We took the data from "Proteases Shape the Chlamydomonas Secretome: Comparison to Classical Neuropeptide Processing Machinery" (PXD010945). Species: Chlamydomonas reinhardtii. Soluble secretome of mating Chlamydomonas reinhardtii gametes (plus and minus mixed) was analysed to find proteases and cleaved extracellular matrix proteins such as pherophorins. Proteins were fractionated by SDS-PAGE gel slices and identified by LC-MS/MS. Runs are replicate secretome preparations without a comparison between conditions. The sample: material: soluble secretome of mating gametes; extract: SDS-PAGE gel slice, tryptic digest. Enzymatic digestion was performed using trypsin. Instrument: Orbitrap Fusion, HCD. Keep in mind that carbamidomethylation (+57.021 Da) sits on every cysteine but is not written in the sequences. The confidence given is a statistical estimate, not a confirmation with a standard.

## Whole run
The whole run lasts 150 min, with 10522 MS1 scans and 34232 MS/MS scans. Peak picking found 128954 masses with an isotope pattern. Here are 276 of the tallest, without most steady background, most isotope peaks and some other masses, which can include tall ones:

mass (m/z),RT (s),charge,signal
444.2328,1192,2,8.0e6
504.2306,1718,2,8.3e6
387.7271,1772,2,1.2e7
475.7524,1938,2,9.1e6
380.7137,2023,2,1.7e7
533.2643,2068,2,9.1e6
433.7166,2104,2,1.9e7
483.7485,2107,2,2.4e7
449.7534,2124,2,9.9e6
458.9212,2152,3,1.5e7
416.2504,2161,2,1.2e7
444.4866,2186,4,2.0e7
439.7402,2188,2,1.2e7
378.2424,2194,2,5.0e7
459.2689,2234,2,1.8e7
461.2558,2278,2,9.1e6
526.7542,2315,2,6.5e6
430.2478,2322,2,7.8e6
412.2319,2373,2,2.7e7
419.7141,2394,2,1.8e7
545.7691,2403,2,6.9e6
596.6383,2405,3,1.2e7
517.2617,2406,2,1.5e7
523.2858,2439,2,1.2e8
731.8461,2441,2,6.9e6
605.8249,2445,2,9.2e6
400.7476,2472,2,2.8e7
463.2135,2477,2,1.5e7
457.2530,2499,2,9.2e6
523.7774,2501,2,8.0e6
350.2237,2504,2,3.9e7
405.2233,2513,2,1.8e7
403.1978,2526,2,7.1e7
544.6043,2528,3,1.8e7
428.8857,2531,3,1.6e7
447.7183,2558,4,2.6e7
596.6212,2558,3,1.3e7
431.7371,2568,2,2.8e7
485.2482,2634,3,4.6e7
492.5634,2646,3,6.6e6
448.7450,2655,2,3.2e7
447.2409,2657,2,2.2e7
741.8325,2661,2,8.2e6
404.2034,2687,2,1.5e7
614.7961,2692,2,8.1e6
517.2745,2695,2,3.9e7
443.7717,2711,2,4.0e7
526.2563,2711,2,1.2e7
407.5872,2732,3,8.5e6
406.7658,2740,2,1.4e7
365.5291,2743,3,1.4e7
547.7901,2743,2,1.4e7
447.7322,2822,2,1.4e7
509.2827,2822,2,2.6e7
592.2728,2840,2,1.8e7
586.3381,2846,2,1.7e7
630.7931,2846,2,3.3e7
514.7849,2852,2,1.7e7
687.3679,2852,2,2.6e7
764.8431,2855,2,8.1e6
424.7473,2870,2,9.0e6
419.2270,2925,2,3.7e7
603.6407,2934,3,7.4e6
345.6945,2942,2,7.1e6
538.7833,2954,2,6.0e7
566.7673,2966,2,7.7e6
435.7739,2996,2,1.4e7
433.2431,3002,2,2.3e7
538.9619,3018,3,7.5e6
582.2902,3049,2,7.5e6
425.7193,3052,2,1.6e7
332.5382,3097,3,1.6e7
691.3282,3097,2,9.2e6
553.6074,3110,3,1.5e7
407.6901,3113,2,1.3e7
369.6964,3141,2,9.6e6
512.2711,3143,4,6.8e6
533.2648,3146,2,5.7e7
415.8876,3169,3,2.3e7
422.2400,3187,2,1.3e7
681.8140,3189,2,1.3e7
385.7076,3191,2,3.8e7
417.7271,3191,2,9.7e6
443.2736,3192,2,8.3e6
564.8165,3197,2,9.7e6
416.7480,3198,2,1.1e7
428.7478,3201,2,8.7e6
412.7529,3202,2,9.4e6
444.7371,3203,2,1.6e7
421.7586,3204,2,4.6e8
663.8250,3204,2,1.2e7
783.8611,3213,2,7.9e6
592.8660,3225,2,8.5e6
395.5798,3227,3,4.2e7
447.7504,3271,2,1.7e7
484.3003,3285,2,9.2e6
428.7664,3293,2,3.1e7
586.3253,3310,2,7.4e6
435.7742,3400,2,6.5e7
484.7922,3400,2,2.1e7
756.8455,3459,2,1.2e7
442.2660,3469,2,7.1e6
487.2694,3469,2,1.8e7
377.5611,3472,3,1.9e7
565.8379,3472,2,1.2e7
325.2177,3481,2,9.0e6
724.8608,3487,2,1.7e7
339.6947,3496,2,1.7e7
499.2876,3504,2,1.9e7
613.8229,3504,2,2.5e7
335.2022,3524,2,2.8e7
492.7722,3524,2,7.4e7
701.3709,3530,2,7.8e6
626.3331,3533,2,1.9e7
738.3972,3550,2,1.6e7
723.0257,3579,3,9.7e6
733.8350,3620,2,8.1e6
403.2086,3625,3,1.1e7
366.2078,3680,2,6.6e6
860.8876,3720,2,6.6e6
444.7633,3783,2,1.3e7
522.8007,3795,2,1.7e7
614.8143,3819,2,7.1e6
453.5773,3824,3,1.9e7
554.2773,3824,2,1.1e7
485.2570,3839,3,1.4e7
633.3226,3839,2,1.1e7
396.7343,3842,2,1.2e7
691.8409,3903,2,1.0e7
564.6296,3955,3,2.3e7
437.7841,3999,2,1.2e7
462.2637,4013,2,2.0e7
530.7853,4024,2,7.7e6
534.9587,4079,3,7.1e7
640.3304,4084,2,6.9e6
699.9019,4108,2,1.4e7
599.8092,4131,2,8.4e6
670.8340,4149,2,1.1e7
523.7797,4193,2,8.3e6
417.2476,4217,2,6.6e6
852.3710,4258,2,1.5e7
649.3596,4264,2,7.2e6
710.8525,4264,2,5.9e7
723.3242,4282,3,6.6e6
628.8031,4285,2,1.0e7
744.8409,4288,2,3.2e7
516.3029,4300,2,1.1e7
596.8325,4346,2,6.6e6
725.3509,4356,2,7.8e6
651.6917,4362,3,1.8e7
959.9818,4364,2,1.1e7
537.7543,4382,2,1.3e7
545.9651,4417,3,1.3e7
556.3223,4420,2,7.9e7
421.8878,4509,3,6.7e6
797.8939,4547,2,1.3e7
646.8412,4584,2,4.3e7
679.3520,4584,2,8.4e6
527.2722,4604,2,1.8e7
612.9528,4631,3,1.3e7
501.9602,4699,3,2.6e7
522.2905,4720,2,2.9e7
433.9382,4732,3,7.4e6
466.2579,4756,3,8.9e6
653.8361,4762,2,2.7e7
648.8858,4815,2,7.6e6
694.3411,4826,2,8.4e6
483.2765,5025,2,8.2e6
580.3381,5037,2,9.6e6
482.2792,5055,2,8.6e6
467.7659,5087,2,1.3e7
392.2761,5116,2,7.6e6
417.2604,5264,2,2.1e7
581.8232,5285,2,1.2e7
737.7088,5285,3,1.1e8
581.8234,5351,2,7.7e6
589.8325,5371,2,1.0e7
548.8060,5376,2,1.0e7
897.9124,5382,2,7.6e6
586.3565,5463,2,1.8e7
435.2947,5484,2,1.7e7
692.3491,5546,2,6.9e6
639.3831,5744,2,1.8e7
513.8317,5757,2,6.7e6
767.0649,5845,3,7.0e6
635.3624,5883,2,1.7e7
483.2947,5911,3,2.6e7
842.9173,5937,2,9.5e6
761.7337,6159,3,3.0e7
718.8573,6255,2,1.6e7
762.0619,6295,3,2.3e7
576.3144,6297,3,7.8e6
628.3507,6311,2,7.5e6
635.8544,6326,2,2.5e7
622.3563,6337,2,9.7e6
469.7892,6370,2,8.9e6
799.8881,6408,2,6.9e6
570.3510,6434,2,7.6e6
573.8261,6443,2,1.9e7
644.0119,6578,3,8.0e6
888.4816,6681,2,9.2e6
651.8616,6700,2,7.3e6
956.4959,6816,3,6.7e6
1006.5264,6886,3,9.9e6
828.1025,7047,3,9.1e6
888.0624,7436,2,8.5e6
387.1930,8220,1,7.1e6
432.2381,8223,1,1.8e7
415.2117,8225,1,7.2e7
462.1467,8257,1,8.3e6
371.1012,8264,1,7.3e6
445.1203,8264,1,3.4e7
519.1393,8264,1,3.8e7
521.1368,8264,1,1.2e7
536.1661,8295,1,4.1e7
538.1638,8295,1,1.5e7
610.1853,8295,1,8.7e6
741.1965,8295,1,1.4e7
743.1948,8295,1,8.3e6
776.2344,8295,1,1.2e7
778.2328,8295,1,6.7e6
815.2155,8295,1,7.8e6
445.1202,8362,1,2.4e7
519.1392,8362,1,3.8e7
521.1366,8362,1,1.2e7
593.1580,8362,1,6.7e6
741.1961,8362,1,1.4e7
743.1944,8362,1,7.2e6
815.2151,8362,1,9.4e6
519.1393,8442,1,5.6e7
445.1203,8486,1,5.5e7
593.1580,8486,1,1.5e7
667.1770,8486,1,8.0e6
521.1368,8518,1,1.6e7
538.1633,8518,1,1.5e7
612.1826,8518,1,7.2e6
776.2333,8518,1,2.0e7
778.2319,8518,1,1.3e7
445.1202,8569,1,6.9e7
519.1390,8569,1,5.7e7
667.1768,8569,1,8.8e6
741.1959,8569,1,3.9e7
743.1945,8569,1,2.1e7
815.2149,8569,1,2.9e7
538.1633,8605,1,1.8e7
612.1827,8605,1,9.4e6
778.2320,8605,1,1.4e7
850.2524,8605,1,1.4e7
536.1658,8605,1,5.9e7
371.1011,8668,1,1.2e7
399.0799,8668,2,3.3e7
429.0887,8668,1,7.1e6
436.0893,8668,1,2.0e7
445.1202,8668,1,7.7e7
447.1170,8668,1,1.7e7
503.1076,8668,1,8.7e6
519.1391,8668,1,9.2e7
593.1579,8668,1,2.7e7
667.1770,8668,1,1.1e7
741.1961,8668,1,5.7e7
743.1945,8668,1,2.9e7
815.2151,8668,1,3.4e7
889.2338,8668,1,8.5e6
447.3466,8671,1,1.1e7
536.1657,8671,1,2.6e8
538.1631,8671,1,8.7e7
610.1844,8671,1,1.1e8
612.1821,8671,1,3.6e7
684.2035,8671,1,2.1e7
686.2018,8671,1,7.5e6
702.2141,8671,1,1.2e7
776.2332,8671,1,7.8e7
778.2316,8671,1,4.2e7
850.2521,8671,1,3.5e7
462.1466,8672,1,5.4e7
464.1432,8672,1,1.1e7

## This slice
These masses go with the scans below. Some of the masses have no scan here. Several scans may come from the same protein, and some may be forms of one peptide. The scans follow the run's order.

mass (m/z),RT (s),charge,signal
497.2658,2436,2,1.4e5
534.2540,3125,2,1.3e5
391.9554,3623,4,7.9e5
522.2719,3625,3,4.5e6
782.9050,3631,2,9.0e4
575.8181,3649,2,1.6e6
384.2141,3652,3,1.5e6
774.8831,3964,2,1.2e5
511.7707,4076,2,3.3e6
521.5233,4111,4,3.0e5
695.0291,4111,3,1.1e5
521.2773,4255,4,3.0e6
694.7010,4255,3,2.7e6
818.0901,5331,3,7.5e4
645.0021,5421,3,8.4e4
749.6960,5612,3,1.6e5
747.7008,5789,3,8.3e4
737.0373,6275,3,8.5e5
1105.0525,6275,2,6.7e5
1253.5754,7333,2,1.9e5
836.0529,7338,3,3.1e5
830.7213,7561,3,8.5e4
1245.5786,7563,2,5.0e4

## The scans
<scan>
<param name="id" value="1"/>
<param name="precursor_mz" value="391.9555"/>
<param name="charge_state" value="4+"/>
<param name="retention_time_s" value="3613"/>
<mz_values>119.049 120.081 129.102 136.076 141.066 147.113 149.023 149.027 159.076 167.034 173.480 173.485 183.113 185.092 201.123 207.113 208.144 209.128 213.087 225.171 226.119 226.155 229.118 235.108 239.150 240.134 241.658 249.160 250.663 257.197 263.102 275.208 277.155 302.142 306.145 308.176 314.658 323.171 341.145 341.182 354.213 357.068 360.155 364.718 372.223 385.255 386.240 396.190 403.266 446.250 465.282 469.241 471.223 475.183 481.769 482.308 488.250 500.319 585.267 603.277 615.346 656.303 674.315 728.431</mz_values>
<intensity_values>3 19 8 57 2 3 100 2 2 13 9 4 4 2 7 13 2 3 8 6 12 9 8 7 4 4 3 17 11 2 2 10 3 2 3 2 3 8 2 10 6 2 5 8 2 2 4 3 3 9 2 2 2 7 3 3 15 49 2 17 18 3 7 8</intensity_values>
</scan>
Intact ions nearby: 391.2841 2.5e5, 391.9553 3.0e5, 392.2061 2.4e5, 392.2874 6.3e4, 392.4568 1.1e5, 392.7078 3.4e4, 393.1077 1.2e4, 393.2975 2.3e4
Peak annotations:
y1 +K 147.113
y2 +K 275.208
y3 +Q 403.266
y4 +P 500.319
y4^2 250.663
y5 +D 615.346
y5^2 308.176
y6 +I 728.431
y6^2 364.718
y7^2 +Y 446.250
y8^2 +A 481.769
b2 +KP 226.155
b3 +D 341.182
b4 +F 488.250
b5 +D 603.277
b5^2 302.142
b6 +A 674.315
y1-18 129.102
y2-18 257.197
y3-18 385.255
y3-17 386.240
y4-18 482.308
b2-18 208.144
b2-17 209.128
b3-18 323.171
b4-17 471.223
b5-18 585.267
b6-18 656.303
PD-28 internal 185.092
ID-28 internal 201.123
AY-28 internal 207.113
PD internal 213.087
PQ internal 226.119
ID internal 229.118
AY internal 235.108
YI-28 internal 249.160
DF internal 263.102
YI internal 277.155
DPQ internal 341.145
PQK internal 354.213
PDF internal 360.155
DPQK internal 469.241
PDFD internal 475.183
F immonium 120.081
Y immonium 136.076
Interpretation: KPDFDAYIDPQKK
Est. probability: 0.99
Source protein: Phosphoribulokinase, chloroplastic (PRKA, P19824)

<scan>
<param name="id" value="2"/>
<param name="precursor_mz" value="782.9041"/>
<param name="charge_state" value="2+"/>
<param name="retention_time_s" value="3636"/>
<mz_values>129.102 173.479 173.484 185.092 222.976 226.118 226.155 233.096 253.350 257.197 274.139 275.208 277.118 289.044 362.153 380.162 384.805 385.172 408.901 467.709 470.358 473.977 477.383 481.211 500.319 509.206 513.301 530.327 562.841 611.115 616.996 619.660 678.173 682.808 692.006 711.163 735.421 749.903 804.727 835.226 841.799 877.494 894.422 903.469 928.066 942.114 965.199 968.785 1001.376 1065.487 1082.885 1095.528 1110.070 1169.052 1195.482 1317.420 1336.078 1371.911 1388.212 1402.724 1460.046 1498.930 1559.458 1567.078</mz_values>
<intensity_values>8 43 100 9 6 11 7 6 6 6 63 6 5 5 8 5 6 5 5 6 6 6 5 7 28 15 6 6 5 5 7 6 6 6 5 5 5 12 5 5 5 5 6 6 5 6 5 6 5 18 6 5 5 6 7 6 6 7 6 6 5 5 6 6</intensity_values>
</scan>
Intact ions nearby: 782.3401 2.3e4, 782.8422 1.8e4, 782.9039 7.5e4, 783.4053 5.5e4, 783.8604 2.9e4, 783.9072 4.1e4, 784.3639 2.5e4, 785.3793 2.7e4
The same neutral mass as scan 1, at another charge and at about the same time. Recurring here: scan 1's b2, y2 and y4.
Peak annotations:
y2 +KK 275.208
y4 +PQ 500.319
b2 +KP 226.155
b9 1065.487
y1-18 129.102
y2-18 257.197
Interpretation: KPDFDAYIDPQKK
Est. probability: 0.90
Source protein: Phosphoribulokinase, chloroplastic (PRKA, P19824)

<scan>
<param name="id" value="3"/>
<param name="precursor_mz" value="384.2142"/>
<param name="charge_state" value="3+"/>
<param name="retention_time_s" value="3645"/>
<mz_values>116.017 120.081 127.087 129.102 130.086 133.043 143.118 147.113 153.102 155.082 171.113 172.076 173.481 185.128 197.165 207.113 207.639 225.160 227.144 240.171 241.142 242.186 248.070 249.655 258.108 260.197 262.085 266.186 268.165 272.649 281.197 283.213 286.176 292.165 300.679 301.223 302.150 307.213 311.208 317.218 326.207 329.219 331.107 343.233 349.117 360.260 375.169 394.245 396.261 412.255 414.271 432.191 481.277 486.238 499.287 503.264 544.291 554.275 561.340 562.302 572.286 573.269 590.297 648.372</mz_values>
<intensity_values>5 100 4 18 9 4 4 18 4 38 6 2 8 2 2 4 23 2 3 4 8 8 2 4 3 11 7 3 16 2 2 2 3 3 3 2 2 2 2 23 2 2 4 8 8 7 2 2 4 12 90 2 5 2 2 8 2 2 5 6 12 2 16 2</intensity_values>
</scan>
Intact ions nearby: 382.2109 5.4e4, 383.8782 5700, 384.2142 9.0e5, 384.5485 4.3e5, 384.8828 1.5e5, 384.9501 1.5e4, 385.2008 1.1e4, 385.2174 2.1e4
Peak annotations:
y1 +K 147.113
y2 +I 260.197
y3 +G 317.218
y4 +P 414.271
y4^2 207.639
y5 +F 561.340
y6 +S 648.372
b2 +KL 242.186
b3 +T 343.233
b4 +C 503.264
b5 +S 590.297
y1-18 129.102
y1-17 130.086
y4-18 396.261
b2-17 225.160
b3-17 326.207
b4-17 486.238
b5-18 572.286
b5-17 573.269
a5 562.302
PG-28 internal 127.087
GI-28 internal 143.118
PG internal 155.082
GI internal 171.113
CS internal 248.070
TC internal 262.085
PGI internal 268.165
FPG internal 302.150
TCS-18 internal 331.107
TCS internal 349.117
LTC internal 375.169
F immonium 120.081
C(cam) immonium 133.043
Interpretation: KLTCSFPGIK
Est. probability: 0.99
Source protein: Phosphoribulokinase, chloroplastic (PRKA, P19824)

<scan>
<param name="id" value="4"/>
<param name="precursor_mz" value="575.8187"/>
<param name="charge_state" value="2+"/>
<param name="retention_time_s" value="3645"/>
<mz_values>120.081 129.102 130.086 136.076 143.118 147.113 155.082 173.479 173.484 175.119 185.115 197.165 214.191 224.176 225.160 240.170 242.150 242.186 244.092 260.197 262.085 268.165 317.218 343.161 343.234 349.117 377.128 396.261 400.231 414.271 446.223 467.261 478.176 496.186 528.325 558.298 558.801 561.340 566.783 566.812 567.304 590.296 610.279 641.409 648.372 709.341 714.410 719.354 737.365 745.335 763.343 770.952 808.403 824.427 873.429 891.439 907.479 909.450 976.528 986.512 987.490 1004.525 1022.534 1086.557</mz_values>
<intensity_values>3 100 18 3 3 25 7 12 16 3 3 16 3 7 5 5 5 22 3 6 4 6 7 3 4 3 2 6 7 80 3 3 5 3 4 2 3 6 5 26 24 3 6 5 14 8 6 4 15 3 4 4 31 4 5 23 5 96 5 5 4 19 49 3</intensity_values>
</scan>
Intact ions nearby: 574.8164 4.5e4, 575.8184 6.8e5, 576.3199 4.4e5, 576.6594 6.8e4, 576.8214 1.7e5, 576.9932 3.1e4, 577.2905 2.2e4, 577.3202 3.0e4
The same neutral mass as scan 3, in a different charge state and at about the same time. Shared peaks include that scan's b3, b5, y1, y2, y3, y4, y5 and y6.
Peak annotations:
y1 +K 147.113
y2 +I 260.197
y3 +G 317.218
y4 +P 414.271
y5 +F 561.340
y6 +S 648.372
y7 +C 808.403
y8 +T 909.450
y9 +L 1022.534
b2 +KL 242.186
b3 +T 343.234
b5 +CS 590.296
b6 +F 737.365
b8 +PG 891.439
b8^2 446.223
b9 +I 1004.525
y1-18 129.102
y1-17 130.086
y4-18 396.261
b2-18 224.176
b2-17 225.160
b6-18 719.354
b8-18 873.429
b9-18 986.512
b9-17 987.490
a2 214.191
a9 976.528
precursor-18^2 566.812
precursor-17^2 567.304
PG internal 155.082
TC internal 262.085
PGI internal 268.165
TCS internal 349.117
TCSF internal 496.186
F immonium 120.081
Interpretation: KLTCSFPGIK
Est. probability: 0.99
Source protein: Phosphoribulokinase, chloroplastic (PRKA, P19824)

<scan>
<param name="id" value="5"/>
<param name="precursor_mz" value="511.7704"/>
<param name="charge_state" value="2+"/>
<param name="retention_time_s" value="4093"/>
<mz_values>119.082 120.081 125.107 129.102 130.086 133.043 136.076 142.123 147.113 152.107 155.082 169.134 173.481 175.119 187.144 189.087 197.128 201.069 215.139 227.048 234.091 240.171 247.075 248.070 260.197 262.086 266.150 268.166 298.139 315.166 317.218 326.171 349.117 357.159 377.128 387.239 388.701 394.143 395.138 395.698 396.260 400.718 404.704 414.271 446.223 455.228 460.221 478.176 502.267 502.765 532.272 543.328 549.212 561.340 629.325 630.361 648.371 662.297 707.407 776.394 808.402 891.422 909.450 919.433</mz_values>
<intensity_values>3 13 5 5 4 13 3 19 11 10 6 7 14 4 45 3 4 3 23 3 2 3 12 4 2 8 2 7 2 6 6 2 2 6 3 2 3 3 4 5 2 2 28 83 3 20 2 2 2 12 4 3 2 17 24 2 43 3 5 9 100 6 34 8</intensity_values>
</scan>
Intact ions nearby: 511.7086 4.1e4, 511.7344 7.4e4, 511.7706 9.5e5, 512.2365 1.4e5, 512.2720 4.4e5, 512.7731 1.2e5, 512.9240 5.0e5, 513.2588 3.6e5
Against scan 3, this peptide measures about 128.09 Da lighter. Shared peaks include scan 3's y1, y2, y3, y4, y5 and y6. Shifted by that mass: that scan's b3 to 215.139 (b2 here).
Peak annotations:
y1 +K 147.113
y2 +I 260.197
y3 +G 317.218
y4 +P 414.271
y5 +F 561.340
y6 +S 648.371
y7 +C 808.402
y7^2 404.704
y8 +T 909.450
y8^2 455.228
b2 +LT 215.139
y1-18 129.102
y1-17 130.086
y4-18 396.260
y6-18 630.361
y7-18^2 395.698
y8-18^2 446.223
b2-18 197.128
b3-18 357.159
a2 187.144
precursor-18^2 502.765
PG internal 155.082
TC-28 internal 234.091
CS internal 248.070
TC internal 262.086
PGI internal 268.166
TCS internal 349.117
CSF-18 internal 377.128
CSF internal 395.138
F immonium 120.081
C(cam) immonium 133.043
Interpretation: LTCSFPGIK
Est. probability: 0.99
Source protein: Phosphoribulokinase, chloroplastic (PRKA, P19824)

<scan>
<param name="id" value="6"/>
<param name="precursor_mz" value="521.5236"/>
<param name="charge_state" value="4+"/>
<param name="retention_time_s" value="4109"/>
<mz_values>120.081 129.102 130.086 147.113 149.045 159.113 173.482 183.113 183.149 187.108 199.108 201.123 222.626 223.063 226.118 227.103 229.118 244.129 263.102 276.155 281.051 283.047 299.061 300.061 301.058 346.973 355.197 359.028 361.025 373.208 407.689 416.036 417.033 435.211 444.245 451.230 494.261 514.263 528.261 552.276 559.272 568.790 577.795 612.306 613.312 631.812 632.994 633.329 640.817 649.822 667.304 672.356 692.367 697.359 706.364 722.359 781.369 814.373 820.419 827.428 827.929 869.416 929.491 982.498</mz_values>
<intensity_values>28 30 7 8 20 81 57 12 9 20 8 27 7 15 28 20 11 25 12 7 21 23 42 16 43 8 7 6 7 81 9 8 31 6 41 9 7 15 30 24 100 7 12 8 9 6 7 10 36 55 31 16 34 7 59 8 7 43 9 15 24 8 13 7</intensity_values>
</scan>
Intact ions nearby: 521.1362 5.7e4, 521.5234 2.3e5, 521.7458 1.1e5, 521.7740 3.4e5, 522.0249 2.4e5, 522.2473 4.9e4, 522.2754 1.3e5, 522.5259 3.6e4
Peak annotations:
y1 +K 147.113
y2 +E 276.155
y3 +P 373.208
y4 +A 444.245
y4^2 222.626
y5 +D 559.272
y6 +I 672.356
y9 +SGL 929.491
y13^2 722.359
y15^2 +PI 827.428
y17^3 +DK 632.994
b2 +SV 187.108
b9^2 528.261
b10^2 +V 577.795
b12^2 +SG 649.822
b13^2 +L 706.364
b15^2 +ID 820.419
y1-18 129.102
y1-17 130.086
y3-18 355.197
b10-18^2 568.790
b11-18^2 612.306
b13-18^2 697.359
a2 159.113
PE-28 internal 199.108
ID-28 internal 201.123
PE internal 227.103
ID internal 229.118
DK internal 244.129
y17^3 iso1 633.329
y15^2 iso1 827.929
Interpretation: SVDKPIYN(+0.98)HVSGLIDAPEK
Est. probability: 0.95
Source protein: Phosphoribulokinase, chloroplastic (PRKA, P19824)

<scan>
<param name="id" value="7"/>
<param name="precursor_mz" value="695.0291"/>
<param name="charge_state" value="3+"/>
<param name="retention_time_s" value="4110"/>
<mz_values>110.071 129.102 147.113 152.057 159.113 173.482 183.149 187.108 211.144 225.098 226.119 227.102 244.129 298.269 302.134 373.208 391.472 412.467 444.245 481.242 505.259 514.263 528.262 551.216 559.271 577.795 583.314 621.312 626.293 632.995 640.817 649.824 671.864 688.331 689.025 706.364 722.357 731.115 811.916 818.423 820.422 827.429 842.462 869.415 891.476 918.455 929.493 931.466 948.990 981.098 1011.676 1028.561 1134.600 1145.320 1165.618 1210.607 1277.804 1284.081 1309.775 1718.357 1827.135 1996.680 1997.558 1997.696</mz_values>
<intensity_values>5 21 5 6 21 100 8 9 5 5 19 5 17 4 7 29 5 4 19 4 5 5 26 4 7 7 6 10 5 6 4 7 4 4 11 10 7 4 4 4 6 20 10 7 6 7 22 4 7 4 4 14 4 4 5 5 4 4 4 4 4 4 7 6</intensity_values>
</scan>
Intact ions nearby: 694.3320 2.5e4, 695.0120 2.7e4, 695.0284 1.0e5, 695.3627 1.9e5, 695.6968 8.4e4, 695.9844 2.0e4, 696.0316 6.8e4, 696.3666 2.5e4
The same neutral mass as scan 6, at another charge and at about the same time. The peaks in common include scan 6's y1, y3, y4, y5, y9, y13^2, y15^2 and y17^3.
Peak annotations:
y1 +K 147.113
y3 +PE 373.208
y4 +A 444.245
y5 +D 559.271
y8 +GLI 842.462
y9 +S 929.493
y10 +V 1028.561
y11 +H 1165.618
y11^2 583.314
y13^2 +YN(+0.98) 722.357
y15^2 +PI 827.429
y16^2 +K 891.476
y17^2 +D 948.990
y17^3 632.995
b2 +SV 187.108
b3 +D 302.134
b8 918.455
b9^2 +H 528.262
b10^2 +V 577.795
b11^2 +S 621.312
b12^2 +G 649.824
b13^2 +L 706.364
b15^2 +ID 820.422
y1-18 129.102
y15-18^2 818.423
a2 159.113
precursor-18^3 689.025
PI-28 internal 183.149
PI internal 211.144
PE internal 227.102
DK internal 244.129
PIYN(+0.98)H internal 626.293
H immonium 110.071
Interpretation: SVDKPIYN(+0.98)HVSGLIDAPEK
Est. probability: 0.98
Source protein: Phosphoribulokinase, chloroplastic (PRKA, P19824)

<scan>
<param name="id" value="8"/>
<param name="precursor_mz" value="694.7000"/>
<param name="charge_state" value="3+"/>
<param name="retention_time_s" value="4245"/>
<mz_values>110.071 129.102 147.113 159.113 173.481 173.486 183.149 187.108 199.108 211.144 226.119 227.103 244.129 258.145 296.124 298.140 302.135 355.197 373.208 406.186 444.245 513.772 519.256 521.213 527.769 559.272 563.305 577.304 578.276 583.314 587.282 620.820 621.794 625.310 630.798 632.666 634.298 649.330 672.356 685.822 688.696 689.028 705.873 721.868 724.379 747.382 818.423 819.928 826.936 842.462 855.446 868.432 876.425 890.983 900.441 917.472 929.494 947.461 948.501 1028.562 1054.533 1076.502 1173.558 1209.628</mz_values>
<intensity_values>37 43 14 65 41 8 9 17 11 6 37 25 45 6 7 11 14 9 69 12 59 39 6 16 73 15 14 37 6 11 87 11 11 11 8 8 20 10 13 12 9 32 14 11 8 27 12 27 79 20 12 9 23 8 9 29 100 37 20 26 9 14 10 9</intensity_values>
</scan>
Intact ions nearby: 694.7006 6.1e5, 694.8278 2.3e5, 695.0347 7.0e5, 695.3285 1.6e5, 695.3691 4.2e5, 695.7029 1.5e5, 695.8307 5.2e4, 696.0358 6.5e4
Compared with scan 6, the neutral mass is about 0.99 Da lighter. Recurring here: scan 6's b2, y1, y3, y4, y5, y6 and y9. Shifted by that mass, divided by the ion's charge: scan 6's b9^2 to 527.769, b10^2 to 577.304, b12^2 to 649.330, b13^2 to 705.873, b15^2 to 819.928.
Peak annotations:
y1 +K 147.113
y3 +PE 373.208
y4 +A 444.245
y5 +D 559.272
y6 +I 672.356
y8 +GL 842.462
y9 +S 929.494
y10 +V 1028.562
y11^2 +H 583.314
y13^2 +YN 721.868
y15^2 +PI 826.936
y16^2 +K 890.983
y17^2 +D 948.501
y17^3 632.666
b2 +SV 187.108
b3 +D 302.135
b8 917.472
b9 +H 1054.533
b9^2 527.769
b10^2 +V 577.304
b11^2 +S 620.820
b12^2 +G 649.330
b13^2 +L 705.873
b15^2 +ID 819.928
b16^2 +A 855.446
y1-18 129.102
y2-18 258.145
y3-18 355.197
y15-17^2 818.423
b8-17 900.441
b9-17^2 519.256
a2 159.113
precursor-18^3 688.696
precursor-17^3 689.028
PI-28 internal 183.149
PE-28 internal 199.108
PI internal 211.144
PE internal 227.103
DK internal 244.129
APE internal 298.140
PIYNH internal 625.310
PIYNHV internal 724.379
H immonium 110.071
Interpretation: SVDKPIYNHVSGLIDAPEK
Est. probability: 0.99
Source protein: Phosphoribulokinase, chloroplastic (PRKA, P19824)

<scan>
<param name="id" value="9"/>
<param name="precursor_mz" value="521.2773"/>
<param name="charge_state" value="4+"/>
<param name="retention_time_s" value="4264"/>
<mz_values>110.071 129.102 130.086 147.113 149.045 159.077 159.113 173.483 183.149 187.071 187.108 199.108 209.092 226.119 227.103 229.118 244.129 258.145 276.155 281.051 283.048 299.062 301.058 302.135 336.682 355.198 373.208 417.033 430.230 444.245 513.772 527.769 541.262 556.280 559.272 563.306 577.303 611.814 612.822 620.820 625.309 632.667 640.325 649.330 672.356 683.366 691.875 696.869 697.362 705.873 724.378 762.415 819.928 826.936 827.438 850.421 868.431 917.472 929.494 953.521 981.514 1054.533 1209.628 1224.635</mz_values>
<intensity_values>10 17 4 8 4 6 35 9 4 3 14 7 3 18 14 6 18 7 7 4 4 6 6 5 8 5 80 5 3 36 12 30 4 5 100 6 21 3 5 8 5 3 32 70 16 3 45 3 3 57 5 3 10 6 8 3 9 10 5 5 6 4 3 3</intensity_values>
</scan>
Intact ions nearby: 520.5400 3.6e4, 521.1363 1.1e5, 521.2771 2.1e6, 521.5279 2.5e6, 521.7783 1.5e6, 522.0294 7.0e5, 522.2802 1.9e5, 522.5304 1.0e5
The same neutral mass as scan 8, in a different charge state and at about the same time. The peaks in common include scan 8's y1, y3, y4, y5, y6, y9, y15^2 and y17^3.
Peak annotations:
y1 +K 147.113
y2 +E 276.155
y3 +P 373.208
y4 +A 444.245
y5 +D 559.272
y6 +I 672.356
y6^2 336.682
y9 +SGL 929.494
y15^2 826.936
y17^3 +DK 632.667
b2 +SV 187.108
b3 +D 302.135
b4 +K 430.230
b8 917.472
b9 +H 1054.533
b9^2 527.769
b10^2 +V 577.303
b11^2 +S 620.820
b12^2 +G 649.330
b13^2 +L 705.873
b14^2 +I 762.415
b15^2 +D 819.928
y1-18 129.102
y1-17 130.086
y2-18 258.145
y3-18 355.198
y5-18 541.262
b11-18^2 611.814
b13-18^2 696.869
b13-17^2 697.362
a2 159.113
DA-28 internal 159.077
DA internal 187.071
PE-28 internal 199.108
PE-18 internal 209.092
PE internal 227.103
ID internal 229.118
DK internal 244.129
PIYNH internal 625.309
PIYNHV internal 724.378
H immonium 110.071
y15^2 iso1 827.438
Interpretation: SVDKPIYNHVSGLIDAPEK
Est. probability: 0.99
Source protein: Phosphoribulokinase, chloroplastic (PRKA, P19824)

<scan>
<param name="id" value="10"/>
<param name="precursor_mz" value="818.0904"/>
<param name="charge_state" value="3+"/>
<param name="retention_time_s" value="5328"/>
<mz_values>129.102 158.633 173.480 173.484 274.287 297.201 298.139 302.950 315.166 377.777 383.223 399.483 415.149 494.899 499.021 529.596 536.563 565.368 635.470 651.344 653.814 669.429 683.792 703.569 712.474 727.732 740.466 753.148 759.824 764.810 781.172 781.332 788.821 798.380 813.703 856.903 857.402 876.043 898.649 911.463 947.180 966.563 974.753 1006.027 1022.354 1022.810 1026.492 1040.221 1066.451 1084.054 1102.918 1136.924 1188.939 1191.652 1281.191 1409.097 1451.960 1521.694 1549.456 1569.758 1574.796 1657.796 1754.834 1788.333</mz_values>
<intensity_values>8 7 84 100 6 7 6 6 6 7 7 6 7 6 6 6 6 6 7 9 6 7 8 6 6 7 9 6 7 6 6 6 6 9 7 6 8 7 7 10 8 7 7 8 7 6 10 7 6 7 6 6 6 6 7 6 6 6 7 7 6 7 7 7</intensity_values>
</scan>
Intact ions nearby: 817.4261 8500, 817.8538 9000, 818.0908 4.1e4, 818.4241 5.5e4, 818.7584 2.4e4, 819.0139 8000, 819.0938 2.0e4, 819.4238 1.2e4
Peak annotations:
y5 651.344
y6 +M(+15.99) 798.380
y7 +L 911.463
y8 +D 1026.492
y14^2 856.903
b7 669.429
b8 +A 740.466
b10 +PE 966.563
y1-18 129.102
a8 712.474
y14^2 iso1 857.402
Interpretation: VKGVTALAPEAQNFDLM(+15.99)YNQVK
Est. probability: 0.90
Source protein: Phosphoribulokinase, chloroplastic (PRKA, P19824)

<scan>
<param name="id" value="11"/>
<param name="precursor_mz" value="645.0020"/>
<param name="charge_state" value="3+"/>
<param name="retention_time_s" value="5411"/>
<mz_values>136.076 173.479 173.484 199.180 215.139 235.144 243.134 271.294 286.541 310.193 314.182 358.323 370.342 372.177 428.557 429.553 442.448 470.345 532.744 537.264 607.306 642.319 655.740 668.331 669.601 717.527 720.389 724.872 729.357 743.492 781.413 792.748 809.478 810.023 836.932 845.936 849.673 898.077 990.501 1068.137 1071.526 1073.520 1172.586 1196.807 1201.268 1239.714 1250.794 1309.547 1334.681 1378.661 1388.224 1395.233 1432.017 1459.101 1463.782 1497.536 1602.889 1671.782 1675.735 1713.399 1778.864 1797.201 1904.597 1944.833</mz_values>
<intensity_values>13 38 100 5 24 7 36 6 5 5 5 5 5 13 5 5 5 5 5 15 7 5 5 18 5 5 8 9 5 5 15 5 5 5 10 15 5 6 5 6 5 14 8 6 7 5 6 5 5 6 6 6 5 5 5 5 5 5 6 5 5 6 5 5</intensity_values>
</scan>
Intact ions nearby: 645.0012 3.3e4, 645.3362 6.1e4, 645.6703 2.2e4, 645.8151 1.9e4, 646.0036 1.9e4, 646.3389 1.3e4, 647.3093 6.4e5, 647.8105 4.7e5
Peak annotations:
y6 607.306
y7 +L 720.389
y10 +ESH 1073.520
y10^2 537.264
y11 +V 1172.586
y12^2 +Y 668.331
y13^2 +I 724.872
y14^2 +L 781.413
y15^2 +E 845.936
b2 +LE 243.134
b3 +E 372.177
y15-18^2 836.932
a2 215.139
Y immonium 136.076
Interpretation: LEELIYVESHLSNTSAK
Est. probability: 0.99
Source protein: Phosphoribulokinase, chloroplastic (PRKA, P19824)

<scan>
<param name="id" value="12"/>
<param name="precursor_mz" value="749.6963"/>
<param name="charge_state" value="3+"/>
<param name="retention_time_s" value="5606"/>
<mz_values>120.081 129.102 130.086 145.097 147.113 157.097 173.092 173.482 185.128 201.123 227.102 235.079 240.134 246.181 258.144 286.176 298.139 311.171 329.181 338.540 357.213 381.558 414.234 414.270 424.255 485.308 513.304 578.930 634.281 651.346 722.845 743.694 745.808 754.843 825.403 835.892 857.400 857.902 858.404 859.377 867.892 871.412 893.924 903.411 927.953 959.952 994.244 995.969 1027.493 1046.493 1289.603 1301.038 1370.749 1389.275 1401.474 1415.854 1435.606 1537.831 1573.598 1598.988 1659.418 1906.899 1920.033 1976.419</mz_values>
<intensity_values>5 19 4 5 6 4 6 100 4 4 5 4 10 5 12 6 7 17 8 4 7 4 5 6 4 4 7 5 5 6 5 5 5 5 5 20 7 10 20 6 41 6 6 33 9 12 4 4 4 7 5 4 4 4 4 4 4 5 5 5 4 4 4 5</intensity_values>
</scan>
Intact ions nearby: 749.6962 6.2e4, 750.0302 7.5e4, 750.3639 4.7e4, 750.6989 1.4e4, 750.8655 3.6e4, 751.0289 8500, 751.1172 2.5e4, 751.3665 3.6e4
Peak annotations:
y1 +K 147.113
y2 +V 246.181
y5 +YNQ 651.346
y12^2 754.843
y14^2 +PE 867.892
y15^2 +A 903.411
y16^2 +L 959.952
b2 +GV 157.097
b3 +T 258.144
b4 +A 329.181
b6 +LA 513.304
y1-17 130.086
y3-17 357.213
y12-64^2 722.845
y14-64^2 835.892
y14-17^2 859.377
y15-64^2 871.412
y16-64^2 927.953
b3-18 240.134
b4-18 311.171
b5-18 424.255
a2 129.102
a6 485.308
precursor-18^3 743.694
TAL internal 286.176
APE internal 298.139
F immonium 120.081
Interpretation: GVTALAPEAQNFDLM(+15.99)YNQVK with a sodium ion in place of a proton (+21.982 Da) (unlocalised)
Est. probability: 0.40
Not ruled out: anything else - 0.60
Source protein: Phosphoribulokinase, chloroplastic (PRKA, P19824), if the peptide is right

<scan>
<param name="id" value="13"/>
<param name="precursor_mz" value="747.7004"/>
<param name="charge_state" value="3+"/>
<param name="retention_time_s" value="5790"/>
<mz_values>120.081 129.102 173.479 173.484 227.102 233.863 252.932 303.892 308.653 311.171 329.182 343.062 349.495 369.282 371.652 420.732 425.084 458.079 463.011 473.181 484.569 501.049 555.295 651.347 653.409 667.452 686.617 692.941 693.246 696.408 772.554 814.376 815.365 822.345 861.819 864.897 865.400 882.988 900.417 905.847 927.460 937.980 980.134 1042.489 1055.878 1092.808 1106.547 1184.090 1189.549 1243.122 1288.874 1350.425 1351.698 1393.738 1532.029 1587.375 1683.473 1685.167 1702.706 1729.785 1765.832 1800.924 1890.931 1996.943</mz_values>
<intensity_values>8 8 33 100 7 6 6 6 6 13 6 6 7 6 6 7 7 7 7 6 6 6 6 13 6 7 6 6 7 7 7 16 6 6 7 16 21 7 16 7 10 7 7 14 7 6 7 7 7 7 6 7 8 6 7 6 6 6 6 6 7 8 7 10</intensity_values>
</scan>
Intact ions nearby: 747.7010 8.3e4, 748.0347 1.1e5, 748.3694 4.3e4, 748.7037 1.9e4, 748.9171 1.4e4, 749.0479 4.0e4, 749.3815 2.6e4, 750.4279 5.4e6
Peak annotations:
y5 651.347
y6 +M(+31.99) 814.376
y7 +L 927.460
y8 +D 1042.489
y9 +F 1189.549
y14^2 864.897
y15^2 +A 900.417
b4 329.182
b4-18 311.171
a2 129.102
F immonium 120.081
y14^2 iso1 865.400
Interpretation: GVTALAPEAQNFDLM(+31.99)YNQVK
Est. probability: 0.40
Not ruled out: anything else - 0.60
Source protein: Phosphoribulokinase, chloroplastic (PRKA, P19824), if the peptide is right

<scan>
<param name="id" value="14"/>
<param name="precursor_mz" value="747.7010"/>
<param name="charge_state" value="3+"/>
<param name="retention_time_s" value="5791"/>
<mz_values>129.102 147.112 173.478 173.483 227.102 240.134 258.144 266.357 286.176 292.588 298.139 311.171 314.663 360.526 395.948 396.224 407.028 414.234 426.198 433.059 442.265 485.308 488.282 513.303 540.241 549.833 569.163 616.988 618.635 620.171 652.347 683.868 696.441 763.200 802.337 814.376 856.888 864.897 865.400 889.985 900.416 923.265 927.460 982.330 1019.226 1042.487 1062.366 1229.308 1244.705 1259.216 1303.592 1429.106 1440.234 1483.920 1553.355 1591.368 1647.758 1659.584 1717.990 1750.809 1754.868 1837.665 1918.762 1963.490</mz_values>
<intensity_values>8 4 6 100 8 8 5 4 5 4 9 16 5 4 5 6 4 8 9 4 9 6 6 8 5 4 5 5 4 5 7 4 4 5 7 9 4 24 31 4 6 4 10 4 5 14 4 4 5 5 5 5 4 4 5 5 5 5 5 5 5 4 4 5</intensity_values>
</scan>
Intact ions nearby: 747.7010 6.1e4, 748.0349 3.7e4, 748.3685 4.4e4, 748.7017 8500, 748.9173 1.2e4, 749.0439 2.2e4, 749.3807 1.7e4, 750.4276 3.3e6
Peak annotations:
y1 +K 147.112
y4 +NQV 488.282
y6 +M(+31.99)Y 814.376
y7 +L 927.460
y8 +D 1042.487
y10 +NF 1303.592
y14^2 864.897
y15^2 +A 900.416
b3 +GVT 258.144
b5 +AL 442.265
b6 +A 513.303
b3-18 240.134
b4-18 311.171
a2 129.102
a6 485.308
TAL internal 286.176
APE internal 298.139
PEAQ internal 426.198
PEAQN internal 540.241
y14^2 iso1 865.400
Interpretation: GVTALAPEAQNFDLM(+31.99)YNQVK
Est. probability: 0.40
Not ruled out: anything else - 0.60
Source protein: Phosphoribulokinase, chloroplastic (PRKA, P19824), if the peptide is right

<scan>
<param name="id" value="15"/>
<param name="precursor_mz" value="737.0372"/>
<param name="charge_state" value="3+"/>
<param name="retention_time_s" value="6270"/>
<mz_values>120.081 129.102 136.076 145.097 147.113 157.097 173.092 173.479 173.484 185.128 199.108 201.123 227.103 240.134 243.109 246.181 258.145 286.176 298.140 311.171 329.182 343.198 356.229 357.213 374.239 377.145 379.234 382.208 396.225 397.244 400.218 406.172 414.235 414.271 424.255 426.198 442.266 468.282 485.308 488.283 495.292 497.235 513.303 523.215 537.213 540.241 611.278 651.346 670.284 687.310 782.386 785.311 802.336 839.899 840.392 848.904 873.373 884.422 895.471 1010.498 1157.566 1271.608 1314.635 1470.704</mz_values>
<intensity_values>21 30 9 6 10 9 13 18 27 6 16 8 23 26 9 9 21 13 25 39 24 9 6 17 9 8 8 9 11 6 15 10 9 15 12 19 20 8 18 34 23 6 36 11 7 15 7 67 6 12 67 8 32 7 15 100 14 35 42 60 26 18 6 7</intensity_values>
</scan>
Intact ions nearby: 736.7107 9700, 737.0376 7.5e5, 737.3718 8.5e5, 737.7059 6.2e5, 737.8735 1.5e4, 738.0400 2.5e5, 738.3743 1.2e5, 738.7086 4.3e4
Peak annotations:
y1 +K 147.113
y2 +V 246.181
y3 +Q 374.239
y4 +N 488.283
y5 +Y 651.346
y6 +M 782.386
y7 +L 895.471
y8 +D 1010.498
y9 +F 1157.566
y10 +N 1271.608
y12 +AQ 1470.704
y14^2 +PE 848.904
y15^2 +A 884.422
b2 +GV 157.097
b3 +T 258.145
b4 +A 329.182
b5 +L 442.266
b6 +A 513.303
b13 1314.635
y3-18 356.229
y3-17 357.213
y8-17^2 497.235
y14-18^2 839.899
y14-17^2 840.392
b3-18 240.134
b4-18 311.171
b5-18 424.255
b6-18 495.292
a2 129.102
a5 414.271
a6 485.308
TA-28 internal 145.097
TA internal 173.092
AL internal 185.128
PE-28 internal 199.108
VT internal 201.123
PE internal 227.103
QN internal 243.109
TAL internal 286.176
APE internal 298.140
NFD internal 377.145
YNQ internal 406.172
PEAQ internal 426.198
MYNQ internal 537.213
PEAQN internal 540.241
PEAQNF internal 687.310
F immonium 120.081
Y immonium 136.076
Interpretation: GVTALAPEAQNFDLMYNQVK
Est. probability: 0.99
Source protein: Phosphoribulokinase, chloroplastic (PRKA, P19824)

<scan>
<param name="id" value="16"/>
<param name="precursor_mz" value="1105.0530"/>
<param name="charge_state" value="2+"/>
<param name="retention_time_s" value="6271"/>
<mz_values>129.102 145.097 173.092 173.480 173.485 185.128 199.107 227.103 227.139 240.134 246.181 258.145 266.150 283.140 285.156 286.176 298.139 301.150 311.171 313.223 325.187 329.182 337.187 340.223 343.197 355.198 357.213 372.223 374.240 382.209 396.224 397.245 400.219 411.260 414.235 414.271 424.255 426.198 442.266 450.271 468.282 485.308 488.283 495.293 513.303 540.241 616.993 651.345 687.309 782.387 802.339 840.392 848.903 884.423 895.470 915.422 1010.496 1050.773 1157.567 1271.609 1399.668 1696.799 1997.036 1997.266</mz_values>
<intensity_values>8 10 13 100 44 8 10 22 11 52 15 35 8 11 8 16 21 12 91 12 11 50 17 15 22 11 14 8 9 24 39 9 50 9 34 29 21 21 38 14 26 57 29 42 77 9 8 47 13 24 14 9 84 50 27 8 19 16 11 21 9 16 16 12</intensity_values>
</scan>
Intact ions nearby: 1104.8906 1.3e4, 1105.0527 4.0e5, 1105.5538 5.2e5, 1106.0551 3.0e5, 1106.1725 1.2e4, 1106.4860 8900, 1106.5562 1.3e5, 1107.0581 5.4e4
The same neutral mass as scan 15, in a different charge state and at about the same time. Shared peaks include scan 15's y5, y6, y7, y8, y9, y10, y14^2 and y15^2.
Peak annotations:
y2 +VK 246.181
y3 +Q 374.240
y4 +N 488.283
y5 +Y 651.345
y6 +M 782.387
y7 +L 895.470
y8 +D 1010.496
y9 +F 1157.567
y10 +N 1271.609
y11 +Q 1399.668
y14 +PEA 1696.799
y14^2 848.903
y15^2 +A 884.423
b3 +GVT 258.145
b4 +A 329.182
b5 +L 442.266
b6 +A 513.303
y3-17 357.213
y14-17^2 840.392
b3-18 240.134
b4-18 311.171
b5-18 424.255
b6-18 495.293
a2 129.102
a5 414.271
a6 485.308
TA-28 internal 145.097
TA internal 173.092
AL internal 185.128
PE-28 internal 199.107
PE internal 227.103
TAL internal 286.176
APE internal 298.139
PEAQ internal 426.198
PEAQN internal 540.241
PEAQNF internal 687.309
Interpretation: GVTALAPEAQNFDLMYNQVK
Est. probability: 0.99
Source protein: Phosphoribulokinase, chloroplastic (PRKA, P19824)

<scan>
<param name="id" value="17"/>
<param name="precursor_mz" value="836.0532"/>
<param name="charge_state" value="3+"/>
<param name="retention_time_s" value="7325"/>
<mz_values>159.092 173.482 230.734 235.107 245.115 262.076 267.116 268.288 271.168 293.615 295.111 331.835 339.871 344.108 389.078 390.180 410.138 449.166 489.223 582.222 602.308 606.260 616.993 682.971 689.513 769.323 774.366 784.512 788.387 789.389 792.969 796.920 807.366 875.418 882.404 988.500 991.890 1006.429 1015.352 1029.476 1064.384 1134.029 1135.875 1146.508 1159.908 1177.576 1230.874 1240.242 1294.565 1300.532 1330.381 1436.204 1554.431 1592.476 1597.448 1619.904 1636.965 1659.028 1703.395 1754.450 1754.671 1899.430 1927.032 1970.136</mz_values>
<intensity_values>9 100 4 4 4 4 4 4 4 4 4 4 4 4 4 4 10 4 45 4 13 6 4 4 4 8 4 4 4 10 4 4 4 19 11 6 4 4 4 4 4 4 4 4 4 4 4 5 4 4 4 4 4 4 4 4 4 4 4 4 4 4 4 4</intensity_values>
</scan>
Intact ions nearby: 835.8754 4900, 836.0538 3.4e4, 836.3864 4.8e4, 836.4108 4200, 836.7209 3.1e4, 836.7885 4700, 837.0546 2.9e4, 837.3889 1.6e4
Peak annotations:
y4 489.223
y4^2 245.115
y5 +I 602.308
y6 +W 788.387
y7 +S 875.418
y8 +I 988.500
b2 +M(+15.99)F 295.111
b3 +D 410.138
b5 +PV 606.260
b6 +Y 769.323
b7 +L 882.404
b8 +F 1029.476
a2 267.116
FDEG internal 449.166
W immonium 159.092
Interpretation: M(+15.99)FDPVYLFDEGSTISWIPCGR
Est. probability: 0.99
Source protein: Phosphoribulokinase, chloroplastic (PRKA, P19824)

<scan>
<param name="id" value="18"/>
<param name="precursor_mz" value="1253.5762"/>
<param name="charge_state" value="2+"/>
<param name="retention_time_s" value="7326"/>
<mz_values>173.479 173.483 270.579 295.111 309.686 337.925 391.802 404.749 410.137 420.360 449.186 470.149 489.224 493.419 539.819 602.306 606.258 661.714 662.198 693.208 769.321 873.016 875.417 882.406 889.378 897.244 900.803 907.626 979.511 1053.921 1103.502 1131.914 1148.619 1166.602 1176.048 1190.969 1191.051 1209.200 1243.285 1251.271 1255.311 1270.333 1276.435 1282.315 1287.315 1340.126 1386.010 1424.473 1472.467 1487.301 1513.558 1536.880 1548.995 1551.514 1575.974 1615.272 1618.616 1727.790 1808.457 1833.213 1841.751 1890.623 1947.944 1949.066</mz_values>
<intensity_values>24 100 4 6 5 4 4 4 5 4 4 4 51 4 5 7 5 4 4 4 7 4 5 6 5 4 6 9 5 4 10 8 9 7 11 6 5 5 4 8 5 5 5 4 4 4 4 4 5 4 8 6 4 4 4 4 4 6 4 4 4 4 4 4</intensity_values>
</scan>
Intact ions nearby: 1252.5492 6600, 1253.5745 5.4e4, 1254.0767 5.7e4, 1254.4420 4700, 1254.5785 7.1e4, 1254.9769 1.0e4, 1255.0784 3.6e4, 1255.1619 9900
The same neutral mass as scan 17, at another charge and at about the same time. Shared peaks include scan 17's b2, b3, b5, b6, b7, y4, y5 and y7.
Peak annotations:
y4 489.224
y5 +I 602.306
y7 +SW 875.417
b2 +M(+15.99)F 295.111
b3 +D 410.137
b5 +PV 606.258
b6 +Y 769.321
b7 +L 882.406
Interpretation: M(+15.99)FDPVYLFDEGSTISWIPCGR
Est. probability: 0.90
Source protein: Phosphoribulokinase, chloroplastic (PRKA, P19824)

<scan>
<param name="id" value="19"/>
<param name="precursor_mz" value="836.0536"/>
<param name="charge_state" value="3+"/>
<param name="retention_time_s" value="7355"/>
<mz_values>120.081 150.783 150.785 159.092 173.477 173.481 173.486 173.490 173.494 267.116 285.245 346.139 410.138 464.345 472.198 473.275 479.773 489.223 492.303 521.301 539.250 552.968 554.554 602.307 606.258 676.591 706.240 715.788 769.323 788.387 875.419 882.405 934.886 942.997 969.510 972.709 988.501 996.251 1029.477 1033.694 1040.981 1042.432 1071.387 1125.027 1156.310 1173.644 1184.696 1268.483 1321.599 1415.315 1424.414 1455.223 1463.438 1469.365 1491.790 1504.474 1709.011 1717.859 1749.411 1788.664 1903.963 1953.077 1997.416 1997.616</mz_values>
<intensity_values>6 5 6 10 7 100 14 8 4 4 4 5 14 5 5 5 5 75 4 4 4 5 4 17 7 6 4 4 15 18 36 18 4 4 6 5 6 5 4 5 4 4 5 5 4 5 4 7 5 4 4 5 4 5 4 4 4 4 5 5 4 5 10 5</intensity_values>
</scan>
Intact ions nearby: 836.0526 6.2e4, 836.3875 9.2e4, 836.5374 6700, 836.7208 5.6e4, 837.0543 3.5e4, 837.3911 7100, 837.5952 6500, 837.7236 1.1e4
Same neutral mass as scan 18, in a different charge state and at about the same time. Recurring here: scan 18's b3, b5, b6, b7, y4, y5 and y7.
Peak annotations:
y4 489.223
y5 +I 602.307
y6 +W 788.387
y7 +S 875.419
y8 +I 988.501
b3 +M(+15.99)FD 410.138
b5 +PV 606.258
b6 +Y 769.323
b7 +L 882.405
b8 +F 1029.477
y4-17 472.198
b3-64 346.139
a2 267.116
PVYL internal 473.275
YLFD internal 539.250
F immonium 120.081
W immonium 159.092
Interpretation: M(+15.99)FDPVYLFDEGSTISWIPCGR
Est. probability: 0.99
Source protein: Phosphoribulokinase, chloroplastic (PRKA, P19824)

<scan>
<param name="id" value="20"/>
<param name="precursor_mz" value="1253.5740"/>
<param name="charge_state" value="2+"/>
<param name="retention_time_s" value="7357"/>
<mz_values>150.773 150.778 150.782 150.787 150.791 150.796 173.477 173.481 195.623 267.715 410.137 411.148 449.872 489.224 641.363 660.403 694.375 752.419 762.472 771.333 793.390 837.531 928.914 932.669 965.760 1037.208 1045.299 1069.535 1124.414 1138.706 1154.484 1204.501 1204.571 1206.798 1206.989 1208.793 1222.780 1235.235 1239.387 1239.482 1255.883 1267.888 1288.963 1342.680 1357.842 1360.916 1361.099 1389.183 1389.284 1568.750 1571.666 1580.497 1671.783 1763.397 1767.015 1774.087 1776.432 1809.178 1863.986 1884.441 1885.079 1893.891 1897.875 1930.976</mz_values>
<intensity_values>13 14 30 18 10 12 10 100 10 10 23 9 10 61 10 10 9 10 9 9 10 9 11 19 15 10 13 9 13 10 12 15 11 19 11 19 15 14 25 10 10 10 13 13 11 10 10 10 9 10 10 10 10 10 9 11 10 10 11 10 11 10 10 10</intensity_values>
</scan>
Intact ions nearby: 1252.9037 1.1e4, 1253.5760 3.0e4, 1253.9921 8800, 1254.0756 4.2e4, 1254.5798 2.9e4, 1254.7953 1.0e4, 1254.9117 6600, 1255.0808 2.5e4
Peak annotations:
y4 489.224
b3 +M(+15.99)FD 410.137
Interpretation: M(+15.99)FDPVYLFDEGSTISWIPCGR
Est. probability: 0.60
Not ruled out: anything else - 0.40
Source protein: Phosphoribulokinase, chloroplastic (PRKA, P19824), if the peptide is right

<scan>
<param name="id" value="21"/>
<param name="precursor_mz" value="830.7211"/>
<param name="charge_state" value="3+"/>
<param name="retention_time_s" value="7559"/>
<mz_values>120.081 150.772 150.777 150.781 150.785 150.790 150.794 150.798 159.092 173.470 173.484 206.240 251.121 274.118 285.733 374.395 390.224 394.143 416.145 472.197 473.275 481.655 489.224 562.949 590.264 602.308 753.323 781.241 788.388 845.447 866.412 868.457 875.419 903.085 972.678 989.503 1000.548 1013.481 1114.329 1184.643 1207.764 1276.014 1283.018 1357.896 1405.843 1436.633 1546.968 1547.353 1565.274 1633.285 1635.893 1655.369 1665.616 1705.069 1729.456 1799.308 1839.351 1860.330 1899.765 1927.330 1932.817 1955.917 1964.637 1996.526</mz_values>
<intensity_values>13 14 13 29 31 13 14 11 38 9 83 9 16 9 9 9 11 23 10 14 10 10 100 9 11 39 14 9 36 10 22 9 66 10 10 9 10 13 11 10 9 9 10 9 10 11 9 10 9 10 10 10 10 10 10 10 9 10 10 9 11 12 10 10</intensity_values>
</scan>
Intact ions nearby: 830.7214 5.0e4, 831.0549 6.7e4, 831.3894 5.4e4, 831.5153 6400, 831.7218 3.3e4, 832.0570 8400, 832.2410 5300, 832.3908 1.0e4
Against scan 17, this peptide measures about 16.00 Da lighter. The peaks in common include scan 17's y4, y5, y6 and y7. Moved by the same mass: that scan's b3 to 394.143, b5 to 590.264, b6 to 753.323, b7 to 866.412, b8 to 1013.481.
Peak annotations:
y4 489.224
y5 +I 602.308
y6 +W 788.388
y7 +S 875.419
b3 +MFD 394.143
b5 +PV 590.264
b6 +Y 753.323
b7 +L 866.412
b8 +F 1013.481
y4-17 472.197
a2 251.121
PVYL internal 473.275
F immonium 120.081
W immonium 159.092
Interpretation: MFDPVYLFDEGSTISWIPCGR
Est. probability: 0.90
Source protein: Phosphoribulokinase, chloroplastic (PRKA, P19824)

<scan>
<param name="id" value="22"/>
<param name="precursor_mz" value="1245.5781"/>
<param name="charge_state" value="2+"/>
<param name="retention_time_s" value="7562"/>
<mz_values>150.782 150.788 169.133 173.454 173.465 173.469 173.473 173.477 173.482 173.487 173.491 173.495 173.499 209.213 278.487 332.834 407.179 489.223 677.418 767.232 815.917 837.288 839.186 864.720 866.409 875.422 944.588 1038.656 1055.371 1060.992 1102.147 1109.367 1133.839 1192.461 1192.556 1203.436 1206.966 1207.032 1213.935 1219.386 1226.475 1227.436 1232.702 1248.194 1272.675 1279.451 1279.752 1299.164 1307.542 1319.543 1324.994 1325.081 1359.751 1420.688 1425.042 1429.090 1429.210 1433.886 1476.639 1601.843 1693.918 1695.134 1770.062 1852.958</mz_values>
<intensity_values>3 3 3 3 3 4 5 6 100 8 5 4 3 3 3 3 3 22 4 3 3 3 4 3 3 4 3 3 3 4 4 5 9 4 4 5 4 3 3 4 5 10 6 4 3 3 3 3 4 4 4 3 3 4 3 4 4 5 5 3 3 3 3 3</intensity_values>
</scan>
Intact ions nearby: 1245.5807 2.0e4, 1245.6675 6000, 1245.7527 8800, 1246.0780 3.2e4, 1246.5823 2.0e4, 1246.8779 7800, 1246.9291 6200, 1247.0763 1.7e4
Same neutral mass as scan 21, at another charge and at about the same time. Shared peaks include scan 21's b7, y4 and y7.
Peak annotations:
y4 489.223
y7 +SWI 875.422
b7 866.409
Interpretation: MFDPVYLFDEGSTISWIPCGR
Est. probability: 0.60
Not ruled out: anything else - 0.40
Source protein: Phosphoribulokinase, chloroplastic (PRKA, P19824), if the peptide is right

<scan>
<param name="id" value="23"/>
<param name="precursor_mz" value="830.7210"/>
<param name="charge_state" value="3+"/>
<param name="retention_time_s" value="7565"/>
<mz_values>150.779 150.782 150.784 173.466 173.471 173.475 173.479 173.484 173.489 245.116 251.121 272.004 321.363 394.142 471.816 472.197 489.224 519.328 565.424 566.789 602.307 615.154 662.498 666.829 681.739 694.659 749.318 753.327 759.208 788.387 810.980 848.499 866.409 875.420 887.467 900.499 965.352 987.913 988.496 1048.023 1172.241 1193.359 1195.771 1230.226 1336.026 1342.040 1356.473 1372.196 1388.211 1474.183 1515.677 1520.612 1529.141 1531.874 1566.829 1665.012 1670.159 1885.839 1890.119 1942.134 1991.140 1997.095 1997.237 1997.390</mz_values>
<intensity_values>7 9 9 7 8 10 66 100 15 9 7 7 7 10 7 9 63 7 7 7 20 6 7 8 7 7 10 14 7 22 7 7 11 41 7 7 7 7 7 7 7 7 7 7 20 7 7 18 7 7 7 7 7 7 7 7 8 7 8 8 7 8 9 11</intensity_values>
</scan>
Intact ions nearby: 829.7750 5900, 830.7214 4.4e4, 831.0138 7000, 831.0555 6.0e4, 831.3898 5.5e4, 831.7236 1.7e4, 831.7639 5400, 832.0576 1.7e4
The same precursor as scan 21 and at about the same time. Recurring here: that scan's b3, b6, b7, y4, y5, y6 and y7.
Peak annotations:
y4 489.224
y4^2 245.116
y5 +I 602.307
y6 +W 788.387
y7 +S 875.420
y8 +I 988.496
b3 +MFD 394.142
b6 +PVY 753.327
b7 +L 866.409
y4-17 472.197
a2 251.121
Interpretation: MFDPVYLFDEGSTISWIPCGR
Est. probability: 0.90
Source protein: Phosphoribulokinase, chloroplastic (PRKA, P19824)

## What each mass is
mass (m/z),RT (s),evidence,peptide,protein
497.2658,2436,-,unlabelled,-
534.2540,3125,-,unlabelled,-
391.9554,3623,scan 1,KPDFDAYIDPQKK,PRKA
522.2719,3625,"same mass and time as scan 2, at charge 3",KPDFDAYIDPQKK,PRKA
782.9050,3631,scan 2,KPDFDAYIDPQKK,PRKA
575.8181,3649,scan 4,KLTCSFPGIK,PRKA
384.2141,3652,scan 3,KLTCSFPGIK,PRKA
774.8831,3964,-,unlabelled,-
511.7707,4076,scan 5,LTCSFPGIK,PRKA
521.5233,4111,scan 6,SVDKPIYN(+0.98)HVSGLIDAPEK,PRKA
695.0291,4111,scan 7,SVDKPIYN(+0.98)HVSGLIDAPEK,PRKA
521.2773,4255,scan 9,SVDKPIYNHVSGLIDAPEK,PRKA
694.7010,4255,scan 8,SVDKPIYNHVSGLIDAPEK,PRKA
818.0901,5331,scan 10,VKGVTALAPEAQNFDLM(+15.99)YNQVK,PRKA
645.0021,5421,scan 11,LEELIYVESHLSNTSAK,PRKA
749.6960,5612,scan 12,GVTALAPEAQNFDLM(+15.99)YNQVK + a sodium ion in place of a proton (+21.982 Da) (site open) (only a guess),"PRKA, if the peptide is right"
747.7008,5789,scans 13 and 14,GVTALAPEAQNFDLM(+31.99)YNQVK (only a guess),"PRKA, if the peptide is right"
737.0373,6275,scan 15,GVTALAPEAQNFDLMYNQVK,PRKA
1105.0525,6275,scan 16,GVTALAPEAQNFDLMYNQVK,PRKA
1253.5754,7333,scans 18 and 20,M(+15.99)FDPVYLFDEGSTISWIPCGR,PRKA
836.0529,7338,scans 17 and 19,M(+15.99)FDPVYLFDEGSTISWIPCGR,PRKA
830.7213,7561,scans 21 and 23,MFDPVYLFDEGSTISWIPCGR,PRKA
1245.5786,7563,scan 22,MFDPVYLFDEGSTISWIPCGR (uncertain),"PRKA, if the peptide is right"

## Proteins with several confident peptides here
- Scans 1, 2, 3, 4, 5, 6, 7, 8, 9, 10, 11, 15, 16, 17, 18, 19, 21 and 23: 8 peptides of Phosphoribulokinase, chloroplastic (PRKA, P19824). These scans cover residues 100-121, 128-146, 210-222, 256-286 and 311-327 of its 375 residues. Scans 12, 13, 14, 20 and 22 may belong here too.